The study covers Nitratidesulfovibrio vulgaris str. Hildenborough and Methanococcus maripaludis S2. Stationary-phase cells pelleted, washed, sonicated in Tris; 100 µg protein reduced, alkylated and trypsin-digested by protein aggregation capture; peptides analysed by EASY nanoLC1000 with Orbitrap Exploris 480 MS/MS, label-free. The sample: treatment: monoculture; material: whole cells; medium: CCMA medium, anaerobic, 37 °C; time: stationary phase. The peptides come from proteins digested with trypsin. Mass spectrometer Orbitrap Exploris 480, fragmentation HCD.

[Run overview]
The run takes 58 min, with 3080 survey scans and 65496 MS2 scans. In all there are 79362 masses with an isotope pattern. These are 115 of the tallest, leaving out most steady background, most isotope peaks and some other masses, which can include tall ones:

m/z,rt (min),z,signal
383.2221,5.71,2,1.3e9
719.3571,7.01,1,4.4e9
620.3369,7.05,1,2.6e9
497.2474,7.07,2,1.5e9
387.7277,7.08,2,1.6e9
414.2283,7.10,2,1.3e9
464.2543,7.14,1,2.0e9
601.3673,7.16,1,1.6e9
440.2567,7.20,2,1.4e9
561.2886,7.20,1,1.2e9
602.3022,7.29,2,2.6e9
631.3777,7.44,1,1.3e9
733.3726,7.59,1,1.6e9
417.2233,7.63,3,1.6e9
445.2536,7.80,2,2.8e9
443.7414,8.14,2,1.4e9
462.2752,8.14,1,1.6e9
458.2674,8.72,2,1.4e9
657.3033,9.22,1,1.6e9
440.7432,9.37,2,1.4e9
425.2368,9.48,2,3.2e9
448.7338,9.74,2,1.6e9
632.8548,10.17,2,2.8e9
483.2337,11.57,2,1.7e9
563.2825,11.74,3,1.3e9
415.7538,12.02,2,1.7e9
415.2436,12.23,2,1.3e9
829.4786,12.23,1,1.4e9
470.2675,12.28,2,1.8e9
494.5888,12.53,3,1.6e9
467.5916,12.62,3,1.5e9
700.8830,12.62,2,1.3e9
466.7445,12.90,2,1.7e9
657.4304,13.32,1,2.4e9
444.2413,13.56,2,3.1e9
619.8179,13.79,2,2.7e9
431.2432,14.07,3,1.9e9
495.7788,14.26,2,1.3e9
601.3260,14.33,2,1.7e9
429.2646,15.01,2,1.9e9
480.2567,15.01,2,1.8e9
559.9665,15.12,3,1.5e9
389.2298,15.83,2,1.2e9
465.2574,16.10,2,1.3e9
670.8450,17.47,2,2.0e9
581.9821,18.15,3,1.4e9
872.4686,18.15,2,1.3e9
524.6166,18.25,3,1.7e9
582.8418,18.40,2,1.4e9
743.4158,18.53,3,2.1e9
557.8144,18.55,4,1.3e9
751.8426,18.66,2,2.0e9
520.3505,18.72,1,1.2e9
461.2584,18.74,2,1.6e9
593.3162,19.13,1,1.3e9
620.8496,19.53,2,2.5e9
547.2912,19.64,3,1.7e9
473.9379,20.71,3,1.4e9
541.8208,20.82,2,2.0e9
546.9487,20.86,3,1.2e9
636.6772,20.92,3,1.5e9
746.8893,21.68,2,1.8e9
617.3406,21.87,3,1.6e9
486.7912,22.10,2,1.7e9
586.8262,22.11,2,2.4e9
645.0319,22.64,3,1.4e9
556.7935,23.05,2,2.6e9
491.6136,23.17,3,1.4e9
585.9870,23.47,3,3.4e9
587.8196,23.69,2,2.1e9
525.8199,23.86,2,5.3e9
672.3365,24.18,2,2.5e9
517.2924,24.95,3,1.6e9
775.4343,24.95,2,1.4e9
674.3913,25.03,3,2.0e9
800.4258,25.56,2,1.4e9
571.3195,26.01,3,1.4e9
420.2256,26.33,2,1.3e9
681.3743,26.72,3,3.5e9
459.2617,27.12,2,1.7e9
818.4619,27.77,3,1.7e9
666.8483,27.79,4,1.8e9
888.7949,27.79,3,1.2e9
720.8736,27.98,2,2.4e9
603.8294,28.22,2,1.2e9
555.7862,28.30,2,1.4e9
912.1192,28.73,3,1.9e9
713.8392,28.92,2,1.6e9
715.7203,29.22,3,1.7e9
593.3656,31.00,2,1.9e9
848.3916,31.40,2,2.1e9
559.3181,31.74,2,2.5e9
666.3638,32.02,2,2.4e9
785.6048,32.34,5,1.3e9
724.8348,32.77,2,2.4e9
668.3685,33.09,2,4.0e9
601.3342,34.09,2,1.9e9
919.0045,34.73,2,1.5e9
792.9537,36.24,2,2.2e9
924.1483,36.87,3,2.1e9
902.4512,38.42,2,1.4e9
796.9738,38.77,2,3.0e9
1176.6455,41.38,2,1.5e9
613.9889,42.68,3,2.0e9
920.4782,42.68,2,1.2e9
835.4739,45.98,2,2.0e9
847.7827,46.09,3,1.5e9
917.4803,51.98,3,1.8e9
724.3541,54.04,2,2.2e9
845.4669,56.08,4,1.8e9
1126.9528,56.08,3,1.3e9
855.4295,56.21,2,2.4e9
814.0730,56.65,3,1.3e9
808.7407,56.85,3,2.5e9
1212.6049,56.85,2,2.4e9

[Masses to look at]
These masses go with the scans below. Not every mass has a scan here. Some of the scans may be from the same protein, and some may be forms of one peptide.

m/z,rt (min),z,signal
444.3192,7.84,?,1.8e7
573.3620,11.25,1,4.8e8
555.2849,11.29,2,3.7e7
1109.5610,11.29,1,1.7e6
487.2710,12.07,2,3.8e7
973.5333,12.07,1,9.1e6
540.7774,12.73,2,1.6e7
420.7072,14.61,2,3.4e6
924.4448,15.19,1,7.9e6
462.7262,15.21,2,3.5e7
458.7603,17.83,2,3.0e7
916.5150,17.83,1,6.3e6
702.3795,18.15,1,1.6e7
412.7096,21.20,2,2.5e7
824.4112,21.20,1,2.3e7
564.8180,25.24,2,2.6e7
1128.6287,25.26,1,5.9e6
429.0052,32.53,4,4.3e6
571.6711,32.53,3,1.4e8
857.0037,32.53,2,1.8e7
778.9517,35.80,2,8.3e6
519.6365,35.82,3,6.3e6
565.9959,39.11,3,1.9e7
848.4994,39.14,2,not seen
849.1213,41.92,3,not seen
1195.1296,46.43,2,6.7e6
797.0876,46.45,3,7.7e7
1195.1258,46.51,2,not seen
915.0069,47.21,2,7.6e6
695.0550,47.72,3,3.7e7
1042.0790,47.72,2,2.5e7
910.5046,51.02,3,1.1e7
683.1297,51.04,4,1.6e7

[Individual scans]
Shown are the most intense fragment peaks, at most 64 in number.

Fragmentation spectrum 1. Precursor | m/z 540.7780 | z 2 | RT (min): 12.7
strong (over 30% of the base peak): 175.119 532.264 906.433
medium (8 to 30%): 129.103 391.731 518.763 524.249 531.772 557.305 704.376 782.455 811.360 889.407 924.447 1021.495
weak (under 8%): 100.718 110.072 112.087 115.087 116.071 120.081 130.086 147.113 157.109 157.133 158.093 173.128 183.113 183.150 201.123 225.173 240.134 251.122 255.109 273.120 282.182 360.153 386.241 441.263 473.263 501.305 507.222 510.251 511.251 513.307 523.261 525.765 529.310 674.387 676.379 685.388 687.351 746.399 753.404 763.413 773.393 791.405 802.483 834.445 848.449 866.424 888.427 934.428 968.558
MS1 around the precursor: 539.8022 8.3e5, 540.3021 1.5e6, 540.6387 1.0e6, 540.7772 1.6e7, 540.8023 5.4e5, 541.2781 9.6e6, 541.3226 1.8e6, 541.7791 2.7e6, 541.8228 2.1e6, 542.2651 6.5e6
Explained peaks: 175.119: y(1) +R, 524.249: y(4) +FSD, 811.360: y(7) +GTE, 924.447: y(8) +L, 557.305: b(5), 704.376: b(6) +F, 791.405: b(7) +S, 906.433: b(8) +D, 157.109: y(1)-H2O, 158.093: y(1)-NH3, 273.120: y(2)-NH3, 360.153: y(3)-NH3, 507.222: y(4)-NH3, 687.351: b(6)-NH3, 773.393: b(7)-H2O, 888.427: b(8)-H2O, 889.407: b(8)-NH3, 529.310: a(5), 676.379: a(6), 763.413: a(7), 531.772: prec-H2O(2+), 532.264: prec-NH3(2+), 112.087: immonium R-NH3, 120.081: immonium F
Putative IDs: {"RLGTEFSDR": "99%"}
Source protein: Glutamyl-tRNA(Gln) amidotransferase subunit E (gatE, Q6LXT2)

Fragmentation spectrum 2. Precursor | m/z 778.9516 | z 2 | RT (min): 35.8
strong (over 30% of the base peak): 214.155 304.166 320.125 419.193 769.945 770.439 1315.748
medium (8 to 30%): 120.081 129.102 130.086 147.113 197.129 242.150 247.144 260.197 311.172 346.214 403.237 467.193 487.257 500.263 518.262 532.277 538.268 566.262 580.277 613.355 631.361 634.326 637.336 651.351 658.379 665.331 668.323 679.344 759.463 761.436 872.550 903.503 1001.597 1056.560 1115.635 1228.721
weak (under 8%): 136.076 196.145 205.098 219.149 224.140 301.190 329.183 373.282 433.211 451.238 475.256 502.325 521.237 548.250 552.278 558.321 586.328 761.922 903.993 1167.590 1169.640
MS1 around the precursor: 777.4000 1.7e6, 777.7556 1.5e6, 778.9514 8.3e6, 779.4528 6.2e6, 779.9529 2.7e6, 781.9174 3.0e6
Explained peaks: 147.113: y(1) +K, 260.197: y(2) +L, 373.282: y(3) +L, 502.325: y(4) +E, 631.361: y(5) +E, 759.463: y(6) +K, 872.550: y(7) +I, 1001.597: y(8) +E, 1115.635: y(9) +N, 558.321: y(9)(2+), 1228.721: y(10) +L, 1315.748: y(11) +S, 658.379: y(11)(2+), 242.150: b(2) +QI, 329.183: b(3) +S, 129.102: y(1)-H2O, 130.086: y(1)-NH3, 613.355: y(5)-H2O, 224.140: b(2)-H2O, 311.172: b(3)-H2O, 668.323: b(6)-NH3, 1167.590: b(10)-NH3, 214.155: a(2), 301.190: a(3), 769.945: prec-H2O(2+), 770.439: prec-NH3(2+)
Putative IDs: {"QISLNEIKEELLK": "99%"}
Source protein: Glutamyl-tRNA(Gln) amidotransferase subunit E (gatE, Q6LXT2)

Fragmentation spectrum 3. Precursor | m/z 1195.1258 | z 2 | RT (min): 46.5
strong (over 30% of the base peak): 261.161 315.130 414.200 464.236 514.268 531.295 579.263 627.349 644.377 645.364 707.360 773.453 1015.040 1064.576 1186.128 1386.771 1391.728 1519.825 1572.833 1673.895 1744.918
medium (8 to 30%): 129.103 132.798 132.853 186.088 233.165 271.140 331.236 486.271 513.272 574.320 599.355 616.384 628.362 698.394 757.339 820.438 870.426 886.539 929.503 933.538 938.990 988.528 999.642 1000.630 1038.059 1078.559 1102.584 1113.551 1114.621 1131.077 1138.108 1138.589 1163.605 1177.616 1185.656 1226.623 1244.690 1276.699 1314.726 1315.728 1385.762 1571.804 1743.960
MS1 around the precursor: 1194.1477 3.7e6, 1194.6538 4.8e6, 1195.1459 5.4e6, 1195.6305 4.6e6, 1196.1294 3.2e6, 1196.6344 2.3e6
Explained peaks: 464.236: y(4), 579.263: y(5) +D, 707.360: y(6) +K, 820.438: y(7) +L, 933.538: y(8) +L, 1163.605: y(10) +TE, 1276.699: y(11) +I, 1391.728: y(12) +D, 1519.825: y(13) +K, 938.990: y(16)(2+) +DEI, 988.528: y(17)(2+) +V, 1038.059: y(18)(2+) +V, 1102.584: y(19)(2+) +E, 1138.108: y(20)(2+) +A, 186.088: b(2) +NA, 315.130: b(3) +E, 414.200: b(4) +V, 513.272: b(5) +V, 757.339: b(7) +DE, 870.426: b(8) +I, 1113.551: b(10) +KD, 1226.623: b(11) +I, 1078.559: b(19)(2+), 129.103: y(1)-H2O, 1743.960: y(15)-H2O, 1744.918: y(15)-NH3, 1186.128: prec-H2O(2+)
Putative IDs: {"NAEVVDEIKDITELLKDTESK": "99%"}
Source protein: Glutamyl-tRNA(Gln) amidotransferase subunit E (gatE, Q6LXT2)

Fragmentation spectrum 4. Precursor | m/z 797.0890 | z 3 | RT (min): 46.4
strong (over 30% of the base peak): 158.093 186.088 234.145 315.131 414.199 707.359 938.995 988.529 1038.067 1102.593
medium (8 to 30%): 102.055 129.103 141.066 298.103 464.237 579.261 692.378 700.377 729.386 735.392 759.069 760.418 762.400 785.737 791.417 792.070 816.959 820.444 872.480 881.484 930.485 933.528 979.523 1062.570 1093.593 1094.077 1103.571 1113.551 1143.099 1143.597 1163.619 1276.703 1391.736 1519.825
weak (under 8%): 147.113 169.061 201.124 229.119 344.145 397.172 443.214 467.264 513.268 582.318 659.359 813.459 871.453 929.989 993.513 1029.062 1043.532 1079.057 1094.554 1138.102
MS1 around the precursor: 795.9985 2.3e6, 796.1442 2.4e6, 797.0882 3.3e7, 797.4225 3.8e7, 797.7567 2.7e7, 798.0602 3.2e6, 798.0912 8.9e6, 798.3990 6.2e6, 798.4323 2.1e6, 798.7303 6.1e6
Same neutral mass as scan 3, at another charge and at about the same time. Recurring here: that scan's y(11), y(12), y(13), y(16)(2+), y(17)(2+), y(18)(2+), y(19)(2+) and y(20)(2+).
Explained peaks: 147.113: y(1) +K, 234.145: y(2) +S, 464.237: y(4) +TE, 579.261: y(5) +D, 707.359: y(6) +K, 820.444: y(7) +L, 933.528: y(8) +L, 467.264: y(8)(2+), 1062.570: y(9) +E, 1163.619: y(10) +T, 582.318: y(10)(2+), 1276.703: y(11) +I, 1391.736: y(12) +D, 1519.825: y(13) +K, 760.418: y(13)(2+), 816.959: y(14)(2+) +I, 881.484: y(15)(2+) +E, 938.995: y(16)(2+) +D, 988.529: y(17)(2+) +V, 1038.067: y(18)(2+) +V, 692.378: y(18)(3+), 1102.593: y(19)(2+) +E, 735.392: y(19)(3+), 1138.102: y(20)(2+) +A, 759.069: y(20)(3+), 186.088: b(2) +NA, 315.131: b(3) +E, 414.199: b(4) +V, 513.268: b(5) +V, 1113.551: b(10), 129.103: y(1)-H2O, 872.480: y(15)-H2O(2+), 929.989: y(16)-H2O(2+), 930.485: y(16)-NH3(2+), 979.523: y(17)-H2O(2+), 1029.062: y(18)-H2O(2+), 1094.077: y(19)-NH3(2+), 169.061: b(2)-NH3, 298.103: b(3)-NH3, 397.172: b(4)-NH3, 158.093: a(2), 791.417: prec-NH3(3+), 201.124: internal EV-CO, 229.119: internal EV, 344.145: internal VDE, 443.214: internal EVVD, 102.055: immonium E
Putative IDs: {"NAEVVDEIKDITELLKDTESK": "99%"}
Source protein: Glutamyl-tRNA(Gln) amidotransferase subunit E (gatE, Q6LXT2)

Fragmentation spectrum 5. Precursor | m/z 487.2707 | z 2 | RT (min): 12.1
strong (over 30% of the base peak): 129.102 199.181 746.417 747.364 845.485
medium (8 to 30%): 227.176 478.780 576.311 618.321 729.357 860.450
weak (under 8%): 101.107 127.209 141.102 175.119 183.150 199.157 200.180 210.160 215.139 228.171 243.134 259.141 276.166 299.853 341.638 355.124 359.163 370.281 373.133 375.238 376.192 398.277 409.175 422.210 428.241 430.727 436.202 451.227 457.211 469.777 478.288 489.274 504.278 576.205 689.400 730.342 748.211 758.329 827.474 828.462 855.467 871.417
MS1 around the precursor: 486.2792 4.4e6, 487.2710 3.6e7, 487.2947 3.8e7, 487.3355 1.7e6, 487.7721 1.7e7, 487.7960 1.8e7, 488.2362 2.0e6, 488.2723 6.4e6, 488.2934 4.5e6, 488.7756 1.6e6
Explained peaks: 175.119: y(1) +R, 276.166: y(2) +T, 375.238: y(3) +V, 504.278: y(4) +E, 618.321: y(5) +N, 747.364: y(6) +E, 860.450: y(7) +I, 430.727: y(7)(2+), 227.176: b(2) +II, 259.141: y(2)-NH3, 729.357: y(6)-H2O, 730.342: y(6)-NH3, 422.210: y(7)-NH3(2+), 199.181: a(2), 215.139: internal IE-CO, 243.134: internal IE, 355.124: internal ENE-H2O, 373.133: internal ENE
Putative IDs: {"IIENEVTR": "99%"}
Source protein: Glutamyl-tRNA(Gln) amidotransferase subunit E (gatE, Q6LXT2)

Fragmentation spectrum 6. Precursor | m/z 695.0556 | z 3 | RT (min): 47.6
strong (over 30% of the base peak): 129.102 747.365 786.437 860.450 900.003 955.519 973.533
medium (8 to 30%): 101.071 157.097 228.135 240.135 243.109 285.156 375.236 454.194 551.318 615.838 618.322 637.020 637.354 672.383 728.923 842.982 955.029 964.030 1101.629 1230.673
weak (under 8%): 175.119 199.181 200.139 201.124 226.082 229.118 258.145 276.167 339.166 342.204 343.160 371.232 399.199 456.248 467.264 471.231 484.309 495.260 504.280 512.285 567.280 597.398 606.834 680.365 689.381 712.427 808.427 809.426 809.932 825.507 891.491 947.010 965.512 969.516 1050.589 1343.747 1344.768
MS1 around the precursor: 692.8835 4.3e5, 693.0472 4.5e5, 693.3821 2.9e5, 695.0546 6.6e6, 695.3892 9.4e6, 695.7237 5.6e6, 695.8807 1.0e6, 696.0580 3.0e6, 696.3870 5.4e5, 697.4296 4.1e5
Compared with scan 5, the neutral mass is about 1109.62 Da heavier. The peaks in common include scan 5's y(1), y(2), y(3), y(4), y(5), y(6) and y(7).
Explained peaks: 175.119: y(1) +R, 276.167: y(2) +T, 375.236: y(3) +V, 504.280: y(4) +E, 618.322: y(5) +N, 747.365: y(6) +E, 860.450: y(7) +I, 973.533: y(8) +I, 1101.629: y(9) +K, 551.318: y(9)(2+), 1230.673: y(10) +E, 615.838: y(10)(2+), 1343.747: y(11) +I, 672.383: y(11)(2+), 728.923: y(12)(2+) +L, 786.437: y(13)(2+) +D, 842.982: y(14)(2+) +L, 900.003: y(15)(2+) +N, 964.030: y(16)(2+) +Q, 157.097: b(2) +GV, 285.156: b(3) +Q, 399.199: b(4) +N, 512.285: b(5) +L, 955.029: b(17)(2+), 955.519: y(8)-H2O, 606.834: y(10)-H2O(2+), 891.491: y(15)-NH3(2+), 495.260: b(5)-NH3, 129.102: a(2), 689.381: prec-NH3(3+), 200.139: internal VQ-CO, 201.124: internal VT, 228.135: internal VQ, 229.118: internal LD, 240.135: internal EK-H2O, 243.109: internal QN, 258.145: internal EK, 342.204: internal LDL, 343.160: internal NLD, 371.232: internal IEK, 456.248: internal NLDL, 101.071: immonium Q
Putative IDs: {"GVQNLDLIEKIIENEVTR": "99%"}
Source protein: Glutamyl-tRNA(Gln) amidotransferase subunit E (gatE, Q6LXT2)

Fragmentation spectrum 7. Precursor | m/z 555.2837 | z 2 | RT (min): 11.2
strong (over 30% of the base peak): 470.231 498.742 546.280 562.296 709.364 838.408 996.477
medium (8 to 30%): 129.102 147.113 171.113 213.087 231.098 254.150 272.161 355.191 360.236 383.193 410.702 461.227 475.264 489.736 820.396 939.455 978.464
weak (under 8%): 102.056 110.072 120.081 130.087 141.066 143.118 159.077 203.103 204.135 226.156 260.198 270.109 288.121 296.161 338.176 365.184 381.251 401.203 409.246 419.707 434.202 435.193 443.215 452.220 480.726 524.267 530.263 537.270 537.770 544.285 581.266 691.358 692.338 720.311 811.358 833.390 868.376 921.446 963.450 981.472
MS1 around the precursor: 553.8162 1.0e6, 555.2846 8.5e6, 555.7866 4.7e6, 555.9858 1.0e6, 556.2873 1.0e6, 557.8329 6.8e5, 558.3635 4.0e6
Explained peaks: 147.113: y(1) +K, 204.135: y(2) +G, 360.236: y(3) +R, 475.264: y(4) +D, 562.296: y(5) +S, 709.364: y(6) +F, 838.408: y(7) +E, 419.707: y(7)(2+), 939.455: y(8) +T, 470.231: y(8)(2+), 996.477: y(9) +G, 498.742: y(9)(2+), 171.113: b(2) +LG, 272.161: b(3) +T, 401.203: b(4) +E, 963.450: b(9), 129.102: y(1)-H2O, 130.087: y(1)-NH3, 544.285: y(5)-H2O, 691.358: y(6)-H2O, 692.338: y(6)-NH3, 820.396: y(7)-H2O, 410.702: y(7)-H2O(2+), 921.446: y(8)-H2O, 461.227: y(8)-H2O(2+), 978.464: y(9)-H2O, 489.736: y(9)-H2O(2+), 254.150: b(3)-H2O, 383.193: b(4)-H2O, 530.263: b(5)-H2O, 143.118: a(2), 546.280: prec-H2O(2+), 141.066: internal GT-H2O, 159.077: internal GT, 203.103: internal TE-CO, 213.087: internal TE-H2O, 231.098: internal TE, 270.109: internal GTE-H2O, 288.121: internal GTE, 102.056: immonium E, 120.081: immonium F
Putative IDs: {"LGTEFSDRGK": "99%"}
Source protein: Glutamyl-tRNA(Gln) amidotransferase subunit E (gatE, Q6LXT2)

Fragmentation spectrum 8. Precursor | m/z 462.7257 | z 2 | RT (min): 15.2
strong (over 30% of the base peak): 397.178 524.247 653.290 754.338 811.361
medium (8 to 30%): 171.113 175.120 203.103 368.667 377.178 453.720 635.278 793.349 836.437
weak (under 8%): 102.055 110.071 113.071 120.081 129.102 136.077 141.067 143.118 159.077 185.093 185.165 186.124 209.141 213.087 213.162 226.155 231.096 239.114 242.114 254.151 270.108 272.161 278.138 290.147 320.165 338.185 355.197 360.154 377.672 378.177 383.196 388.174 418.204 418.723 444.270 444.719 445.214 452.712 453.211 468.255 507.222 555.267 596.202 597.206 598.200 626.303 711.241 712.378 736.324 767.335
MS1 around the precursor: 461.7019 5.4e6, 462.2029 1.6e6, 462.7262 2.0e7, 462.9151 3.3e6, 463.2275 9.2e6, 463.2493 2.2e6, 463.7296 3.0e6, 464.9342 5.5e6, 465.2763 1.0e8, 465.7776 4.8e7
Relative to scan 1, the neutral mass is about 156.10 Da lighter. Recurring here: that scan's y(1), y(4) and y(7).
Explained peaks: 175.120: y(1) +R, 290.147: y(2) +D, 377.178: y(3) +S, 524.247: y(4) +F, 653.290: y(5) +E, 754.338: y(6) +T, 377.672: y(6)(2+), 811.361: y(7) +G, 171.113: b(2) +LG, 272.161: b(3) +T, 360.154: y(3)-NH3, 507.222: y(4)-NH3, 635.278: y(5)-H2O, 736.324: y(6)-H2O, 368.667: y(6)-H2O(2+), 793.349: y(7)-H2O, 397.178: y(7)-H2O(2+), 254.151: b(3)-H2O, 383.196: b(4)-H2O, 143.118: a(2), 453.720: prec-H2O(2+), 141.067: internal GT-H2O, 159.077: internal GT, 203.103: internal TE-CO, 213.087: internal TE-H2O, 231.096: internal TE, 102.055: immonium E, 120.081: immonium F
Putative IDs: {"LGTEFSDR": "99%"}
Source protein: Glutamyl-tRNA(Gln) amidotransferase subunit E (gatE, Q6LXT2)

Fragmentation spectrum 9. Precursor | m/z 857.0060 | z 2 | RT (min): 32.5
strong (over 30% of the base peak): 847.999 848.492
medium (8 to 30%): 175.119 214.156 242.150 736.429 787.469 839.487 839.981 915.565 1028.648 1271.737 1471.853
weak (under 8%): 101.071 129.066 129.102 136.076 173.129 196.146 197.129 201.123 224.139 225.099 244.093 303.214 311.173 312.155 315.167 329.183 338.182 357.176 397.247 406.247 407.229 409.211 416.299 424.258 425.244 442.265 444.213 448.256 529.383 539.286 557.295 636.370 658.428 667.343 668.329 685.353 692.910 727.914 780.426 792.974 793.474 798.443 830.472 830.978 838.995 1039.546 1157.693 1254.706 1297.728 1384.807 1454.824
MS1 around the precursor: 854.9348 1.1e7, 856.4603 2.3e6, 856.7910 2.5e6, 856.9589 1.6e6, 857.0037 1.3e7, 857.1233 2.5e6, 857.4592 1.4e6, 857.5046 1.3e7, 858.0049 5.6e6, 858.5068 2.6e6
Compared with scan 2, the neutral mass is about 156.11 Da heavier. Recurring here: scan 2's b(2) and b(3). Moved by the same mass: that scan's y(1) to 303.214 (y(2) here), y(2) to 416.299 (y(3) here), y(3) to 529.383 (y(4) here), y(4) to 658.428 (y(5) here), y(5) to 787.469 (y(6) here).
Explained peaks: 175.119: y(1) +R, 303.214: y(2) +K, 416.299: y(3) +L, 529.383: y(4) +L, 658.428: y(5) +E, 787.469: y(6) +E, 915.565: y(7) +K, 1028.648: y(8) +I, 1157.693: y(9) +E, 1271.737: y(10) +N, 636.370: y(10)(2+), 1384.807: y(11) +L, 692.910: y(11)(2+), 1471.853: y(12) +S, 736.429: y(12)(2+), 792.974: y(13)(2+) +I, 242.150: b(2) +QI, 329.183: b(3) +S, 442.265: b(4) +L, 685.353: b(6) +NE, 798.443: b(7) +I, 1254.706: y(10)-NH3, 1454.824: y(12)-NH3, 727.914: y(12)-NH3(2+), 224.139: b(2)-H2O, 311.173: b(3)-H2O, 312.155: b(3)-NH3, 424.258: b(4)-H2O, 425.244: b(4)-NH3, 539.286: b(5)-NH3, 667.343: b(6)-H2O, 668.329: b(6)-NH3, 780.426: b(7)-H2O, 101.071: a(1), 214.156: a(2), 847.999: prec-H2O(2+), 848.492: prec-NH3(2+), 173.129: internal IS-CO, 201.123: internal IS, 244.093: internal NE, 315.167: internal SLN, 357.176: internal LNE, 444.213: internal SLNE, 793.474: y(13)(2+) isotope
Putative IDs: {"QISLNEIKEELLKR": "99%"}
Source protein: Glutamyl-tRNA(Gln) amidotransferase subunit E (gatE, Q6LXT2)

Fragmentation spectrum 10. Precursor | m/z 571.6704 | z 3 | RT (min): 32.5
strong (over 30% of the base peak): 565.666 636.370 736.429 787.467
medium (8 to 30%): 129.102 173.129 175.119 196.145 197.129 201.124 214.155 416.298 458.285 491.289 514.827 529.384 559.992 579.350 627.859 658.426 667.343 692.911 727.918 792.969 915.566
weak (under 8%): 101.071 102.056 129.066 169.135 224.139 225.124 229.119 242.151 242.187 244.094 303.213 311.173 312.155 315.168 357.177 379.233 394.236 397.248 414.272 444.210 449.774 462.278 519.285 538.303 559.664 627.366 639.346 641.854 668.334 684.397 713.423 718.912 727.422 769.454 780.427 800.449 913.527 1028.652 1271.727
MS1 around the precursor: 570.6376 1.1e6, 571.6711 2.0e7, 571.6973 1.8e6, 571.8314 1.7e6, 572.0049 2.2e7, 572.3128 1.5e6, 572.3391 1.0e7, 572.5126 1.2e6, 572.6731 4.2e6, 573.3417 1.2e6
The same neutral mass as scan 9, in a different charge state and at about the same time. Recurring here: that scan's y(6), y(7), y(8), y(10), y(10)(2+), y(11)(2+), y(12)(2+) and y(13)(2+).
Explained peaks: 175.119: y(1) +R, 303.213: y(2) +K, 416.298: y(3) +L, 529.384: y(4) +L, 658.426: y(5) +E, 787.467: y(6) +E, 394.236: y(6)(2+), 915.566: y(7) +K, 458.285: y(7)(2+), 1028.652: y(8) +I, 514.827: y(8)(2+), 579.350: y(9)(2+) +E, 1271.727: y(10) +N, 636.370: y(10)(2+), 692.911: y(11)(2+) +L, 462.278: y(11)(3+), 736.429: y(12)(2+) +S, 491.289: y(12)(3+), 792.969: y(13)(2+) +I, 242.151: b(2) +QI, 769.454: y(6)-H2O, 449.774: y(7)-NH3(2+), 627.366: y(10)-H2O(2+), 627.859: y(10)-NH3(2+), 684.397: y(11)-NH3(2+), 727.422: y(12)-H2O(2+), 727.918: y(12)-NH3(2+), 224.139: b(2)-H2O, 225.124: b(2)-NH3, 311.173: b(3)-H2O, 312.155: b(3)-NH3, 538.303: b(5)-H2O, 667.343: b(6)-H2O, 668.334: b(6)-NH3, 780.427: b(7)-H2O, 519.285: b(9)-H2O(2+), 101.071: a(1), 214.155: a(2), 565.666: prec-H2O(3+), 173.129: internal IS-CO, 201.124: internal IS, 242.187: internal IK, 244.094: internal NE, 315.168: internal SLN, 357.177: internal LNE, 444.210: internal SLNE, 102.056: immonium E
Putative IDs: {"QISLNEIKEELLKR": "99%"}
Source protein: Glutamyl-tRNA(Gln) amidotransferase subunit E (gatE, Q6LXT2)

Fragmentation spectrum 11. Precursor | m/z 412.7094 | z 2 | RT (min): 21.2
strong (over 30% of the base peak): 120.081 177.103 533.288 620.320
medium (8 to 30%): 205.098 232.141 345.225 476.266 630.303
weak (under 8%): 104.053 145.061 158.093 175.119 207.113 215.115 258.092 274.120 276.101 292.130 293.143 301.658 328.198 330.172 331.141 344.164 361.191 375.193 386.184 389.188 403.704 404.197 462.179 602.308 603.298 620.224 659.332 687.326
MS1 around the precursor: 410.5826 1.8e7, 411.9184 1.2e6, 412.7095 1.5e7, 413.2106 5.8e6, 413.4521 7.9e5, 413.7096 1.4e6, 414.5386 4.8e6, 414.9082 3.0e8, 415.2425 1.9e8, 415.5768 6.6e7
Explained peaks: 175.119: y(1) +R, 232.141: y(2) +G, 345.225: y(3) +I, 476.266: y(4) +M, 533.288: y(5) +G, 620.320: y(6) +S, 205.098: b(2) +GF, 292.130: b(3) +S, 158.093: y(1)-NH3, 215.115: y(2)-NH3, 328.198: y(3)-NH3, 602.308: y(6)-H2O, 603.298: y(6)-NH3, 301.658: y(6)-H2O(2+), 375.193: y(7)-H2O(2+), 274.120: b(3)-H2O, 331.141: b(4)-H2O, 462.179: b(5)-H2O, 177.103: a(2), 403.704: prec-H2O(2+), 404.197: prec-NH3(2+), 145.061: internal SG, 258.092: internal SGM-H2O, 276.101: internal SGM, 389.188: internal SGMI, 104.053: immonium M, 120.081: immonium F
Putative IDs: {"GFSGMIGR": "99%"}
Source protein: Glutamyl-tRNA(Gln) amidotransferase subunit E (gatE, Q6LXT2)

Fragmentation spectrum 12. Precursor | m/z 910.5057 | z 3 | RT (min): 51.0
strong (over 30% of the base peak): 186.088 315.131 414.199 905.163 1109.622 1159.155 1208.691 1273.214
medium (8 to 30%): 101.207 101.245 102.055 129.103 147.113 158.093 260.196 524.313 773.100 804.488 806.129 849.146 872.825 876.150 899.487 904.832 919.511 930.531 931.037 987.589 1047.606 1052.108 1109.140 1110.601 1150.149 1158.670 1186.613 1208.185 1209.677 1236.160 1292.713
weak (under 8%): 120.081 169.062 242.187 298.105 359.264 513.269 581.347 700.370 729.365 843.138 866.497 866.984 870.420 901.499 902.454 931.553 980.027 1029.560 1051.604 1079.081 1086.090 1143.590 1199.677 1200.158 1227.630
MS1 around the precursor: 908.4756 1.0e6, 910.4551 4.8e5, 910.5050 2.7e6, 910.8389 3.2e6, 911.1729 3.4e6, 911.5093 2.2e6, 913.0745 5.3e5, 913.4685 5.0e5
Compared with scan 4, the neutral mass is about 340.25 Da heavier. Shared peaks include scan 4's b(2), b(3), b(4), b(5) and y(1). Moved by the same mass, divided by the ion's charge: scan 4's y(4) to 804.488 (y(7) here), y(5) to 919.511 (y(8) here), y(6) to 1047.606 (y(9) here), y(13)(2+) to 930.531 (y(16)(2+) here), y(15)(2+) to 1051.604 (y(18)(2+) here).
Explained peaks: 147.113: y(1) +K, 260.196: y(2) +L, 359.264: y(3) +V, 804.488: y(7), 919.511: y(8) +D, 1047.606: y(9) +K, 524.313: y(9)(2+), 866.497: y(15)(2+), 930.531: y(16)(2+) +K, 1051.604: y(18)(2+) +EI, 1208.185: y(21)(2+) +VVD, 186.088: b(2) +NA, 315.131: b(3) +E, 414.199: b(4) +V, 513.269: b(5) +V, 870.420: b(8) +DEI, 129.103: y(1)-H2O, 242.187: y(2)-H2O, 901.499: y(8)-H2O, 1150.149: y(20)-NH3(2+), 1199.677: y(21)-NH3(2+), 169.062: b(2)-NH3, 298.105: b(3)-NH3, 158.093: a(2), 904.832: prec-NH3(3+), 102.055: immonium E, 905.163: prec-NH3(3+) isotope, 931.037: y(16)(2+) isotope, 1052.108: y(18)(2+) isotope
Putative IDs: {"NAEVVDEIKDITELLKDTESKVLK": "99%"}
Source protein: Glutamyl-tRNA(Gln) amidotransferase subunit E (gatE, Q6LXT2)

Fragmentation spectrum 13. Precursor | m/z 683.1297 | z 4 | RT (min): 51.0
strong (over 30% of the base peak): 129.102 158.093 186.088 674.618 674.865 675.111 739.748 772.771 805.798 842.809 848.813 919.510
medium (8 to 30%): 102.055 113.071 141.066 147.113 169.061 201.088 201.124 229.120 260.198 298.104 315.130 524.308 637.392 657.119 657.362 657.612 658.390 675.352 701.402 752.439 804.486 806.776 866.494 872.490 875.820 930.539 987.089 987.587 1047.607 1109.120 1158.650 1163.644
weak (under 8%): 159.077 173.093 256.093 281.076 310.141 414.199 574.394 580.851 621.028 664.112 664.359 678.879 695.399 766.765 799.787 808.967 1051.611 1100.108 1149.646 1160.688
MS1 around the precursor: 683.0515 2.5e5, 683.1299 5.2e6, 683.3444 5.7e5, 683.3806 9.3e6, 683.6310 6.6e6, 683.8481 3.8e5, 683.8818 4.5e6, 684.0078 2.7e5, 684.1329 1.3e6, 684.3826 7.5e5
The same neutral mass as scan 12, in a different charge state and at about the same time. Shared peaks include scan 12's y(2), y(7), y(8), y(9), y(9)(2+), y(15)(2+), y(16)(2+) and y(18)(2+).
Explained peaks: 147.113: y(1) +K, 260.198: y(2) +L, 574.394: y(5) +SKV, 804.486: y(7) +TE, 919.510: y(8) +D, 1047.607: y(9) +K, 524.308: y(9)(2+), 1160.688: y(10) +L, 580.851: y(10)(2+), 637.392: y(11)(2+) +L, 752.439: y(13)(2+) +TE, 866.494: y(15)(2+) +DI, 930.539: y(16)(2+) +K, 987.089: y(17)(2+) +I, 658.390: y(17)(3+), 1051.611: y(18)(2+) +E, 701.402: y(18)(3+), 1109.120: y(19)(2+) +D, 739.748: y(19)(3+), 1158.650: y(20)(2+) +V, 772.771: y(20)(3+), 805.798: y(21)(3+) +V, 848.813: y(22)(3+) +E, 872.490: y(23)(3+) +A, 186.088: b(2) +NA, 315.130: b(3) +E, 414.199: b(4) +V, 129.102: y(1)-H2O, 1100.108: y(19)-H2O(2+), 1149.646: y(20)-H2O(2+), 169.061: b(2)-NH3, 298.104: b(3)-NH3, 158.093: a(2), 678.879: prec-NH3(4+), 173.093: internal AE-CO, 201.088: internal AE, 201.124: internal EV-CO, 229.120: internal EV, 102.055: immonium E, 987.587: y(17)(2+) isotope
Putative IDs: {"NAEVVDEIKDITELLKDTESKVLK": "99%"}
Source protein: Glutamyl-tRNA(Gln) amidotransferase subunit E (gatE, Q6LXT2)

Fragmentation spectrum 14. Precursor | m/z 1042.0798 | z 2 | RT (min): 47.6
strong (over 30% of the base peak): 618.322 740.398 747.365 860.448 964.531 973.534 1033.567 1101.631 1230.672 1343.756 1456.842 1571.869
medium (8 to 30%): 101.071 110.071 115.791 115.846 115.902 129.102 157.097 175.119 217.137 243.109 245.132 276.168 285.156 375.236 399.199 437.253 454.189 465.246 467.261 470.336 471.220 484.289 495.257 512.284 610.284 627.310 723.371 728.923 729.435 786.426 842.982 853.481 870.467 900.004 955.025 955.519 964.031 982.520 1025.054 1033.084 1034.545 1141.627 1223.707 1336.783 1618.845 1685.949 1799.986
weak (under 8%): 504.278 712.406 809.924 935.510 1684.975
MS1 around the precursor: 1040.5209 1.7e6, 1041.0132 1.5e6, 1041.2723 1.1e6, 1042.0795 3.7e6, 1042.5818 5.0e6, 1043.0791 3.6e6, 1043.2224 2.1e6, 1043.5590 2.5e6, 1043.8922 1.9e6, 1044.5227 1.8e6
The same neutral mass as scan 6, in a different charge state and at about the same time. Recurring here: scan 6's y(8), y(9), y(10), y(11), y(12)(2+), y(14)(2+), y(15)(2+) and y(16)(2+).
Explained peaks: 175.119: y(1) +R, 276.168: y(2) +T, 375.236: y(3) +V, 504.278: y(4) +E, 618.322: y(5) +N, 747.365: y(6) +E, 860.448: y(7) +I, 973.534: y(8) +I, 1101.631: y(9) +K, 1230.672: y(10) +E, 1343.756: y(11) +I, 1456.842: y(12) +L, 728.923: y(12)(2+), 1571.869: y(13) +D, 842.982: y(14)(2+) +L, 900.004: y(15)(2+) +N, 964.031: y(16)(2+) +Q, 157.097: b(2) +GV, 285.156: b(3) +Q, 399.199: b(4) +N, 512.284: b(5) +L, 627.310: b(6) +D, 740.398: b(7) +L, 853.481: b(8) +I, 982.520: b(9) +E, 1223.707: b(11) +KI, 1336.783: b(12) +I, 955.025: b(17)(2+), 955.519: y(8)-H2O, 495.257: b(5)-NH3, 610.284: b(6)-NH3, 723.371: b(7)-NH3, 129.102: a(2), 484.289: a(5), 1033.567: prec-NH3(2+), 243.109: internal QN, 471.220: internal QNLD, 101.071: immonium Q, 964.531: y(16)(2+) isotope
Putative IDs: {"GVQNLDLIEKIIENEVTR": "99%"}
Source protein: Glutamyl-tRNA(Gln) amidotransferase subunit E (gatE, Q6LXT2)

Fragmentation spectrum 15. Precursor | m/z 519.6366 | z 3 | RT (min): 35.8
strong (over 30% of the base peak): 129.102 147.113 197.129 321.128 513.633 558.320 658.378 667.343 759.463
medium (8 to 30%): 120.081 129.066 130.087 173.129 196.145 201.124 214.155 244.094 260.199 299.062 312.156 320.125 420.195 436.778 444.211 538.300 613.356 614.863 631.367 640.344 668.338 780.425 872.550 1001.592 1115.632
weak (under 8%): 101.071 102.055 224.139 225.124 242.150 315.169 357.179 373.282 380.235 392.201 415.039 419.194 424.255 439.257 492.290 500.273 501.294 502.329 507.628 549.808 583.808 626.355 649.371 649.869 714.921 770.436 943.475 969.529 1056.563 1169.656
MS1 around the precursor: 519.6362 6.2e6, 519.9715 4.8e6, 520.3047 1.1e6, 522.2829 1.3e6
The same neutral mass as scan 2, at another charge and at about the same time. The peaks in common include that scan's y(4), y(5), y(6), y(7), y(8), y(9), y(9)(2+) and y(11)(2+).
Explained peaks: 147.113: y(1) +K, 260.199: y(2) +L, 373.282: y(3) +L, 502.329: y(4) +E, 631.367: y(5) +E, 759.463: y(6) +K, 380.235: y(6)(2+), 872.550: y(7) +I, 436.778: y(7)(2+), 1001.592: y(8) +E, 501.294: y(8)(2+), 1115.632: y(9) +N, 558.320: y(9)(2+), 614.863: y(10)(2+) +L, 658.378: y(11)(2+) +S, 439.257: y(11)(3+), 714.921: y(12)(2+) +I, 242.150: b(2) +QI, 129.102: y(1)-H2O, 130.087: y(1)-NH3, 613.356: y(5)-H2O, 492.290: y(8)-H2O(2+), 549.808: y(9)-NH3(2+), 649.371: y(11)-H2O(2+), 649.869: y(11)-NH3(2+), 224.139: b(2)-H2O, 225.124: b(2)-NH3, 312.156: b(3)-NH3, 424.255: b(4)-H2O, 538.300: b(5)-H2O, 667.343: b(6)-H2O, 780.425: b(7)-H2O, 583.808: b(10)-H2O(2+), 640.344: b(11)-H2O(2+), 101.071: a(1), 214.155: a(2), 513.633: prec-H2O(3+), 173.129: internal IS-CO, 201.124: internal IS, 244.094: internal NE, 315.169: internal SLN, 357.179: internal LNE, 444.211: internal SLNE, 500.273: internal EIKE, 102.055: immonium E
Putative IDs: {"QISLNEIKEELLK": "99%"}
Source protein: Glutamyl-tRNA(Gln) amidotransferase subunit E (gatE, Q6LXT2)

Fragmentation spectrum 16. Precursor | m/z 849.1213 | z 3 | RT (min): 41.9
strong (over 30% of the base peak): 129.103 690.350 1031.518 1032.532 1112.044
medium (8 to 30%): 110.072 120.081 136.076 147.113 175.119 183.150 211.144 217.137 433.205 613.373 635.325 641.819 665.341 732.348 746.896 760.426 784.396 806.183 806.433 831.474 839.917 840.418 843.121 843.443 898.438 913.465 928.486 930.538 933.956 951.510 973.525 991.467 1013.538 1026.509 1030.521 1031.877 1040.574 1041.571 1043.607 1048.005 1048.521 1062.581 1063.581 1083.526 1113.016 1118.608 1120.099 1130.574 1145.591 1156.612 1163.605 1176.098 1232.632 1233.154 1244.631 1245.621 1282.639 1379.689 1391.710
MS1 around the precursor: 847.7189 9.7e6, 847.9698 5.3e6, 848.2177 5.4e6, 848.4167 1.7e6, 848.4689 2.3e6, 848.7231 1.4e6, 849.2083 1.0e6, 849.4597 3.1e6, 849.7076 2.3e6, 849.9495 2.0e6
Compared with scan 4, this peptide measures about 156.10 Da heavier. The peaks in common include scan 4's y(1), y(9), y(10), y(12) and y(13)(2+).
Explained peaks: 147.113: y(1) +K, 1062.581: y(9), 1163.605: y(10) +T, 1391.710: y(12) +DI, 760.426: y(13)(2+) +K, 784.396: b(7), 1026.509: b(9) +EI, 635.325: b(11)(2+) +KD, 1041.571: b(18)(2+), 1156.612: b(20)(2+) +TE, 129.103: y(1)-H2O, 1145.591: y(10)-H2O, 1032.532: b(18)-H2O(2+), 843.121: prec-H2O(3+), 843.443: prec-NH3(3+), 1063.581: y(9) isotope
Putative IDs: {"RNAEVVDEIKDITELLKDTESK": "90%"}
Source protein: Glutamyl-tRNA(Gln) amidotransferase subunit E (gatE, Q6LXT2)
Apparently also in the isolation window: ATKGAAIFAVLKGALDAGMDIPHGDKIIADEER (4+, m/z 849.21): 175.119: y(1), 433.205: y(3), 831.474: b(9), 930.538: b(10), 1282.639: y(11), 1379.689: y(12)

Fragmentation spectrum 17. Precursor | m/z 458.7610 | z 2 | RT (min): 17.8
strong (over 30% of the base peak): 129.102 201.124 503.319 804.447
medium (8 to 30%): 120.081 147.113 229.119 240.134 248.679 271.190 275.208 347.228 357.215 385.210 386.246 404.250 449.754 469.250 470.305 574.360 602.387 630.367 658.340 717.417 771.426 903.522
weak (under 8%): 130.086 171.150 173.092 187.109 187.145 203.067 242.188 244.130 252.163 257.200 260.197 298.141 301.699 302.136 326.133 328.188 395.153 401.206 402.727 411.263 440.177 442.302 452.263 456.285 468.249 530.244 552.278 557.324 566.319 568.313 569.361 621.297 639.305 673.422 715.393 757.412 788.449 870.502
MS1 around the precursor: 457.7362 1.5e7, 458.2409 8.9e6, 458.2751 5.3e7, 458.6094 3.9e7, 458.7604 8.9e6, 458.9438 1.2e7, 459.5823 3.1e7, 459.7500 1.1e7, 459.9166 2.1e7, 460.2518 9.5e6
Explained peaks: 147.113: y(1) +K, 260.197: y(2) +I, 347.228: y(3) +S, 574.360: y(5) +NI, 673.422: y(6) +V, 788.449: y(7) +D, 129.102: y(1)-H2O, 130.086: y(1)-NH3, 442.302: y(4)-H2O, 557.324: y(5)-NH3, 771.426: y(7)-NH3, 326.133: b(3)-NH3, 440.177: b(4)-NH3, 552.278: b(5)-H2O, 639.305: b(6)-H2O, 449.754: prec-H2O(2+)
Putative IDs: {"QDVNISIK": "99%"}
Source protein: Glutamyl-tRNA(Gln) amidotransferase subunit E (gatE, Q6LXT2)
Apparently also in the isolation window: IKDIVSDVVEKK (3+, m/z 458.28): 242.188: b(2), 275.208: y(2), 357.215: b(3), 404.250: y(3), 503.319: y(4), 569.361: b(5), 602.387: y(5), 717.417: y(6), 804.447: y(7)

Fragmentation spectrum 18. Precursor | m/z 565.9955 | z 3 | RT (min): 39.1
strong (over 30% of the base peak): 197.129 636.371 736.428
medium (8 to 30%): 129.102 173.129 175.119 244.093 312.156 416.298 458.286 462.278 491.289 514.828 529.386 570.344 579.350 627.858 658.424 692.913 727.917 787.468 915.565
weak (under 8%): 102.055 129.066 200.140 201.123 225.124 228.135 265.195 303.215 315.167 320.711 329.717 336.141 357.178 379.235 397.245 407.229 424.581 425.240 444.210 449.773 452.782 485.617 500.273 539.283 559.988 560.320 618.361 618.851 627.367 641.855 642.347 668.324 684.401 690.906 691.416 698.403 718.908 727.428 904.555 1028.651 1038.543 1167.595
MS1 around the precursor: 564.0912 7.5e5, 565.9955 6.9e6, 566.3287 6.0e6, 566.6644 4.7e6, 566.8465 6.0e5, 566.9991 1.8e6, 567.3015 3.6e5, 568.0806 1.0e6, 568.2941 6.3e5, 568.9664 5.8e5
Relative to scan 10, this peptide measures about 17.02 Da lighter. Shared peaks include that scan's y(8), y(8)(2+), y(9)(2+), y(10)(2+), y(11)(2+), y(11)(3+), y(12)(2+) and y(12)(3+). Shifted by that mass: scan 10's b(2) to 225.124.
Explained peaks: 175.119: y(1) +R, 303.215: y(2) +K, 416.298: y(3) +L, 529.386: y(4) +L, 265.195: y(4)(2+), 658.424: y(5) +E, 329.717: y(5)(2+), 787.468: y(6) +E, 915.565: y(7) +K, 458.286: y(7)(2+), 1028.651: y(8) +I, 514.828: y(8)(2+), 579.350: y(9)(2+) +E, 636.371: y(10)(2+) +N, 692.913: y(11)(2+) +L, 462.278: y(11)(3+), 736.428: y(12)(2+) +S, 491.289: y(12)(3+), 225.124: b(2) +(pyro)-QI, 312.156: b(3) +S, 425.240: b(4) +L, 539.283: b(5) +N, 668.324: b(6) +E, 1038.543: b(9) +IKE, 1167.595: b(10) +E, 200.140: y(3)-NH3(2+), 320.711: y(5)-H2O(2+), 449.773: y(7)-NH3(2+), 570.344: y(9)-H2O(2+), 627.367: y(10)-H2O(2+), 627.858: y(10)-NH3(2+), 684.401: y(11)-NH3(2+), 727.428: y(12)-H2O(2+), 727.917: y(12)-NH3(2+), 407.229: b(4)-H2O, 197.129: a(2), 397.245: a(4), 559.988: prec-H2O(3+), 560.320: prec-NH3(3+), 173.129: internal IS-CO, 201.123: internal IS, 228.135: internal LN, 244.093: internal NE, 315.167: internal SLN, 357.178: internal LNE, 444.210: internal SLNE, 500.273: internal EIKE, 102.055: immonium E
Putative IDs: {"(pyro)-QISLNEIKEELLKR": "99%"}
Source protein: Glutamyl-tRNA(Gln) amidotransferase subunit E (gatE, Q6LXT2)

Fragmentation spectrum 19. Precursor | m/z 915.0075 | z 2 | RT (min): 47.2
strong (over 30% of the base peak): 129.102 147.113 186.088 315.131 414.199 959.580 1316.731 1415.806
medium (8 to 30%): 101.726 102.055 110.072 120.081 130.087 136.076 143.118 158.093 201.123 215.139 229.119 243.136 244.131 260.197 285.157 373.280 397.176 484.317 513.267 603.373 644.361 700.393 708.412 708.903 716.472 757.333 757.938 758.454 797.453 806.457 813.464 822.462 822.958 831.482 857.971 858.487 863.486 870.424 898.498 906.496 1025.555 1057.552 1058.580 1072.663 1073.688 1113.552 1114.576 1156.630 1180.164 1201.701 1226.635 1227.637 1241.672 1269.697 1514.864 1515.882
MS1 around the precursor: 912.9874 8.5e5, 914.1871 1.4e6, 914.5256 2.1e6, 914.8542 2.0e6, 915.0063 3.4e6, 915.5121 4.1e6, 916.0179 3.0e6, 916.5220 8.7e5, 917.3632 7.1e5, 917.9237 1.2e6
Relative to scan 3, this peptide measures about 560.24 Da lighter. The peaks in common include scan 3's b(2), b(3), b(4), b(5), b(7), b(8), b(10) and b(11). Moved by the same mass, divided by the ion's charge: that scan's y(7) to 260.197 (y(2) here), y(10) to 603.373 (y(5) here), y(12) to 831.482 (y(7) here), y(13) to 959.580 (y(8) here), y(17)(2+) to 708.412 (y(12)(2+) here).
Explained peaks: 147.113: y(1) +K, 260.197: y(2) +L, 373.280: y(3) +L, 603.373: y(5) +TE, 831.482: y(7) +DI, 959.580: y(8) +K, 1072.663: y(9) +I, 1201.701: y(10) +E, 1316.731: y(11) +D, 1415.806: y(12) +V, 708.412: y(12)(2+), 1514.864: y(13) +V, 757.938: y(13)(2+), 822.462: y(14)(2+) +E, 857.971: y(15)(2+) +A, 186.088: b(2) +NA, 315.131: b(3) +E, 414.199: b(4) +V, 513.267: b(5) +V, 757.333: b(7) +DE, 870.424: b(8) +I, 1113.552: b(10) +KD, 1226.635: b(11) +I, 129.102: y(1)-H2O, 130.087: y(1)-NH3, 484.317: y(4)-H2O, 813.464: y(7)-H2O, 397.176: b(4)-NH3, 158.093: a(2), 906.496: prec-NH3(2+), 201.123: internal EV-CO, 215.139: internal IT, 229.119: internal EV, 243.136: internal EI, 244.131: internal KD, 102.055: immonium E, 822.958: y(14)(2+) isotope, 1227.637: b(11) isotope
Putative IDs: {"NAEVVDEIKDITELLK": "99%"}
Source protein: Glutamyl-tRNA(Gln) amidotransferase subunit E (gatE, Q6LXT2)

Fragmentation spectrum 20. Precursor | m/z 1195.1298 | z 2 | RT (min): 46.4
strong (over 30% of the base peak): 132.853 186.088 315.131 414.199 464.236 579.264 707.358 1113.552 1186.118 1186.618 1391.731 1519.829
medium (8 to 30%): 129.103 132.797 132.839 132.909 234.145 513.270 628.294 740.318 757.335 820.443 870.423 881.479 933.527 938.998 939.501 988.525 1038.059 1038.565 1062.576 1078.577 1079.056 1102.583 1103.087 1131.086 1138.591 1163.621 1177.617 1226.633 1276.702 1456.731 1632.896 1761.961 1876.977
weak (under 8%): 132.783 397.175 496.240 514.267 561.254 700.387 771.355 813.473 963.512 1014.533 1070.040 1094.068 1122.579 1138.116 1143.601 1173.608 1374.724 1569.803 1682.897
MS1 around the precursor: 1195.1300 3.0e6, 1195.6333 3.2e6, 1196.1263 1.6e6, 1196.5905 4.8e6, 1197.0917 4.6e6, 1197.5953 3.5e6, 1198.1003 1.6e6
Same neutral mass as scan 4, at another charge and at about the same time. Shared peaks include that scan's y(12), y(13), y(15)(2+), y(16)(2+), y(17)(2+), y(18)(2+), y(19)(2+) and y(20)(2+).
Explained peaks: 234.145: y(2) +SK, 464.236: y(4) +TE, 579.264: y(5) +D, 707.358: y(6) +K, 820.443: y(7) +L, 933.527: y(8) +L, 1062.576: y(9) +E, 1163.621: y(10) +T, 1276.702: y(11) +I, 1391.731: y(12) +D, 1519.829: y(13) +K, 1632.896: y(14) +I, 1761.961: y(15) +E, 881.479: y(15)(2+), 1876.977: y(16) +D, 938.998: y(16)(2+), 988.525: y(17)(2+) +V, 1038.059: y(18)(2+) +V, 1102.583: y(19)(2+) +E, 1138.116: y(20)(2+) +A, 186.088: b(2) +NA, 315.131: b(3) +E, 414.199: b(4) +V, 513.270: b(5) +V, 628.294: b(6) +D, 757.335: b(7) +E, 870.423: b(8) +I, 1113.552: b(10) +KD, 1226.633: b(11) +I, 1456.731: b(13) +TE, 1569.803: b(14) +L, 1682.897: b(15) +L, 963.512: b(17)(2+) +KD, 129.103: y(1)-H2O, 561.254: y(5)-H2O, 1094.068: y(19)-NH3(2+), 397.175: b(4)-NH3, 496.240: b(5)-NH3, 740.318: b(7)-NH3, 1070.040: b(19)-NH3(2+), 1186.118: prec-H2O(2+), 1186.618: prec-NH3(2+), 939.501: y(16)(2+) isotope, 1038.565: y(18)(2+) isotope, 1103.087: y(19)(2+) isotope
Putative IDs: {"NAEVVDEIKDITELLKDTESK": "99%"}
Source protein: Glutamyl-tRNA(Gln) amidotransferase subunit E (gatE, Q6LXT2)

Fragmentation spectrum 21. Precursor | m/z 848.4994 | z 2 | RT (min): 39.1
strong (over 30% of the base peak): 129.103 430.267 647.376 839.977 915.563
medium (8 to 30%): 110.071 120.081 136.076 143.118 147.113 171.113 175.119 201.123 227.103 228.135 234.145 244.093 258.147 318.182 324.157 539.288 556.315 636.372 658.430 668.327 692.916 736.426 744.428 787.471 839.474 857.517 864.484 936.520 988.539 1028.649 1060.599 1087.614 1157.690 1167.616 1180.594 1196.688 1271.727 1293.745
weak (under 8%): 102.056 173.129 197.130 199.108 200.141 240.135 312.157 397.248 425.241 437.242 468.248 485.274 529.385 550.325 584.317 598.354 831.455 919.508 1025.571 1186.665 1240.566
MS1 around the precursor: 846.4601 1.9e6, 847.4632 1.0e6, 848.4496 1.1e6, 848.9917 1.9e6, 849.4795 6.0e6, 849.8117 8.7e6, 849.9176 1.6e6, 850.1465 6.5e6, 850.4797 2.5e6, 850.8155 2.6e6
Same neutral mass as scan 18, in a different charge state and at about the same time. The peaks in common include that scan's y(4), y(5), y(6), y(7), y(8), y(10)(2+), y(11)(2+) and y(12)(2+).
Explained peaks: 175.119: y(1) +R, 529.385: y(4) +LLK, 658.430: y(5) +E, 787.471: y(6) +E, 915.563: y(7) +K, 1028.649: y(8) +I, 1157.690: y(9) +E, 1271.727: y(10) +N, 636.372: y(10)(2+), 692.916: y(11)(2+) +L, 736.426: y(12)(2+) +S, 312.157: b(3) +(pyro)-QIS, 425.241: b(4) +L, 539.288: b(5) +N, 668.327: b(6) +E, 197.130: a(2), 397.248: a(4), 839.474: prec-H2O(2+), 839.977: prec-NH3(2+), 485.274: internal NEIK, 102.056: immonium E
Putative IDs: {"(pyro)-QISLNEIKEELLKR": "90%"}
Source protein: Glutamyl-tRNA(Gln) amidotransferase subunit E (gatE, Q6LXT2)
Apparently also in the isolation window: AVSALNPTSIAVEPPELIGSGIPVSK (3+, m/z 849.48): 147.113: y(1), 171.113: b(2), 234.145: y(2), 258.147: b(3), 430.267: y(4), 556.315: b(6), 744.428: y(8), 857.517: y(9), 1025.571: b(11), 1196.688: y(12), 1293.745: y(13)

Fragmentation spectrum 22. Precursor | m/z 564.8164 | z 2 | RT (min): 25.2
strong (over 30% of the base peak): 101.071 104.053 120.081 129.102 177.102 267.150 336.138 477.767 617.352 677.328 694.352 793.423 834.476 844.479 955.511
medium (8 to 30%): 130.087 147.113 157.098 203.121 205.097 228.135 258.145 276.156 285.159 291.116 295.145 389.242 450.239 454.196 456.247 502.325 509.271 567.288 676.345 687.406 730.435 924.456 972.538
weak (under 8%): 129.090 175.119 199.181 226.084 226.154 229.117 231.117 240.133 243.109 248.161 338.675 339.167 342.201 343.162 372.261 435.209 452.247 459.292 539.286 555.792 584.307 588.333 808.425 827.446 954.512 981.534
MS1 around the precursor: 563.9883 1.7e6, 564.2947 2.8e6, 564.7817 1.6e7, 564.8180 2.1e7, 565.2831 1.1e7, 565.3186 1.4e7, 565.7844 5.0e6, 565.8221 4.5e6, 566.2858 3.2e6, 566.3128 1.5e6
Against scan 14, this peptide measures about 954.53 Da lighter. Shared peaks include scan 14's b(2) and b(3). Shifted by that mass: that scan's y(12) to 502.325 (y(4) here), y(13) to 617.352 (y(5) here).
Explained peaks: 147.113: y(1) +K, 276.156: y(2) +E, 389.242: y(3) +I, 502.325: y(4) +L, 617.352: y(5) +D, 730.435: y(6) +L, 844.479: y(7) +N, 972.538: y(8) +Q, 157.098: b(2) +GV, 285.159: b(3) +Q, 130.087: y(1)-NH3, 258.145: y(2)-H2O, 827.446: y(7)-NH3, 955.511: y(8)-NH3, 477.767: y(8)-H2O(2+), 129.102: a(2), 228.135: internal VQ, 229.117: internal LD, 243.109: internal QN, 342.201: internal LDL, 343.162: internal NLD, 456.247: internal NLDL, 101.071: immonium Q
Putative IDs: {"GVQNLDLIEK": "99%"}
Source protein: Glutamyl-tRNA(Gln) amidotransferase subunit E (gatE, Q6LXT2)
Apparently also in the isolation window: GFMVQGGGFTK (2+, m/z 564.78): 205.097: b(2), 248.161: y(2), 336.138: b(3), 435.209: b(4), 509.271: y(5), 694.352: y(7), 793.423: y(8)

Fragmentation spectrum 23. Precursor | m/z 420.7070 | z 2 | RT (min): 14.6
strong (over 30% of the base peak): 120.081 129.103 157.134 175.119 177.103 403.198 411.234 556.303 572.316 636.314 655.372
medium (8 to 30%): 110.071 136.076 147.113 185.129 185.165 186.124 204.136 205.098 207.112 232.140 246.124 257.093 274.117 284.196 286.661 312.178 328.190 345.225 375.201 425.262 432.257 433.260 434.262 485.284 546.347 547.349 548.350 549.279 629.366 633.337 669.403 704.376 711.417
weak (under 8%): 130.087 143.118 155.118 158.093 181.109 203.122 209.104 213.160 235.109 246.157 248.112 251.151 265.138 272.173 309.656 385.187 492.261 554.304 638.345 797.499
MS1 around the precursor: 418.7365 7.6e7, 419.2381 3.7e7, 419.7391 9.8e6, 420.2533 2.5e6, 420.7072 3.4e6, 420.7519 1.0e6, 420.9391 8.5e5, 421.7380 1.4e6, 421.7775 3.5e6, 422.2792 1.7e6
Relative to scan 11, the neutral mass is about 16.00 Da heavier. Recurring here: that scan's b(2), y(1), y(2) and y(3). Shifted by that mass: scan 11's y(4) to 492.261, y(5) to 549.279, y(6) to 636.314.
Explained peaks: 175.119: y(1) +R, 232.140: y(2) +G, 345.225: y(3) +I, 492.261: y(4) +M(ox), 549.279: y(5) +G, 636.314: y(6) +S, 205.098: b(2) +GF, 158.093: y(1)-NH3, 485.284: y(5)-CH4SO, 572.316: y(6)-CH4SO, 309.656: y(6)-H2O(2+), 274.117: b(3)-H2O, 177.103: a(2), 120.081: immonium F
Putative IDs: {"GFSGM(ox)IGR": "99%"}
Source protein: Glutamyl-tRNA(Gln) amidotransferase subunit E (gatE, Q6LXT2)
Apparently also in the isolation window: AIVMIHR (2+, m/z 420.25): 185.129: b(2), 284.196: b(3), 312.178: y(2), 425.262: y(3), 556.303: y(4), 655.372: y(5)

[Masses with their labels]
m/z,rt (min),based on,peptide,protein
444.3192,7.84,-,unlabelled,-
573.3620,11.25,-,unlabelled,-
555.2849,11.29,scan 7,LGTEFSDRGK,gatE
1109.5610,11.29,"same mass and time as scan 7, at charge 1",LGTEFSDRGK,gatE
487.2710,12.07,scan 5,IIENEVTR,gatE
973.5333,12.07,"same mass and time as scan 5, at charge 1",IIENEVTR,gatE
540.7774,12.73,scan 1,RLGTEFSDR,gatE
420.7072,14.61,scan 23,GFSGM(ox)IGR,gatE
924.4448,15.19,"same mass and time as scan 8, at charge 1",LGTEFSDR,gatE
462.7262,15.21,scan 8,LGTEFSDR,gatE
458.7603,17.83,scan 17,QDVNISIK,gatE
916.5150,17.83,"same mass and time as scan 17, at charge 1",QDVNISIK,gatE
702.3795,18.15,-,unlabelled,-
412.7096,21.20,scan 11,GFSGMIGR,gatE
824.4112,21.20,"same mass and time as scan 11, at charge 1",GFSGMIGR,gatE
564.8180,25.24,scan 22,GVQNLDLIEK,gatE
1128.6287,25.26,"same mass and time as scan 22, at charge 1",GVQNLDLIEK,gatE
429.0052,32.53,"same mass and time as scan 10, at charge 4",QISLNEIKEELLKR,gatE
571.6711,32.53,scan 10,QISLNEIKEELLKR,gatE
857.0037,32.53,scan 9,QISLNEIKEELLKR,gatE
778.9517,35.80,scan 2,QISLNEIKEELLK,gatE
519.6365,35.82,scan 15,QISLNEIKEELLK,gatE
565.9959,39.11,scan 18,(pyro)-QISLNEIKEELLKR,gatE
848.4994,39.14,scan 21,(pyro)-QISLNEIKEELLKR,gatE
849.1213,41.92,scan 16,RNAEVVDEIKDITELLKDTESK,gatE
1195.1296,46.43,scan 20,NAEVVDEIKDITELLKDTESK,gatE
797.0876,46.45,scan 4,NAEVVDEIKDITELLKDTESK,gatE
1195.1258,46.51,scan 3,NAEVVDEIKDITELLKDTESK,gatE
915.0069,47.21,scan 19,NAEVVDEIKDITELLK,gatE
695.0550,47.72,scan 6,GVQNLDLIEKIIENEVTR,gatE
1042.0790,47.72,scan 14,GVQNLDLIEKIIENEVTR,gatE
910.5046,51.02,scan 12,NAEVVDEIKDITELLKDTESKVLK,gatE
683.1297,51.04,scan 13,NAEVVDEIKDITELLKDTESKVLK,gatE

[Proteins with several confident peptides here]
- Scans 1, 2, 3, 4, 5, 6, 7, 8, 9, 10, 11, 12, 13, 14, 15, 16, 17, 18, 19, 20, 21, 22 and 23: 14 peptides of Glutamyl-tRNA(Gln) amidotransferase subunit E (gatE, Q6LXT2). These scans cover residues 225-232, 241-296, 312-319 and 326-336 of its 631 residues.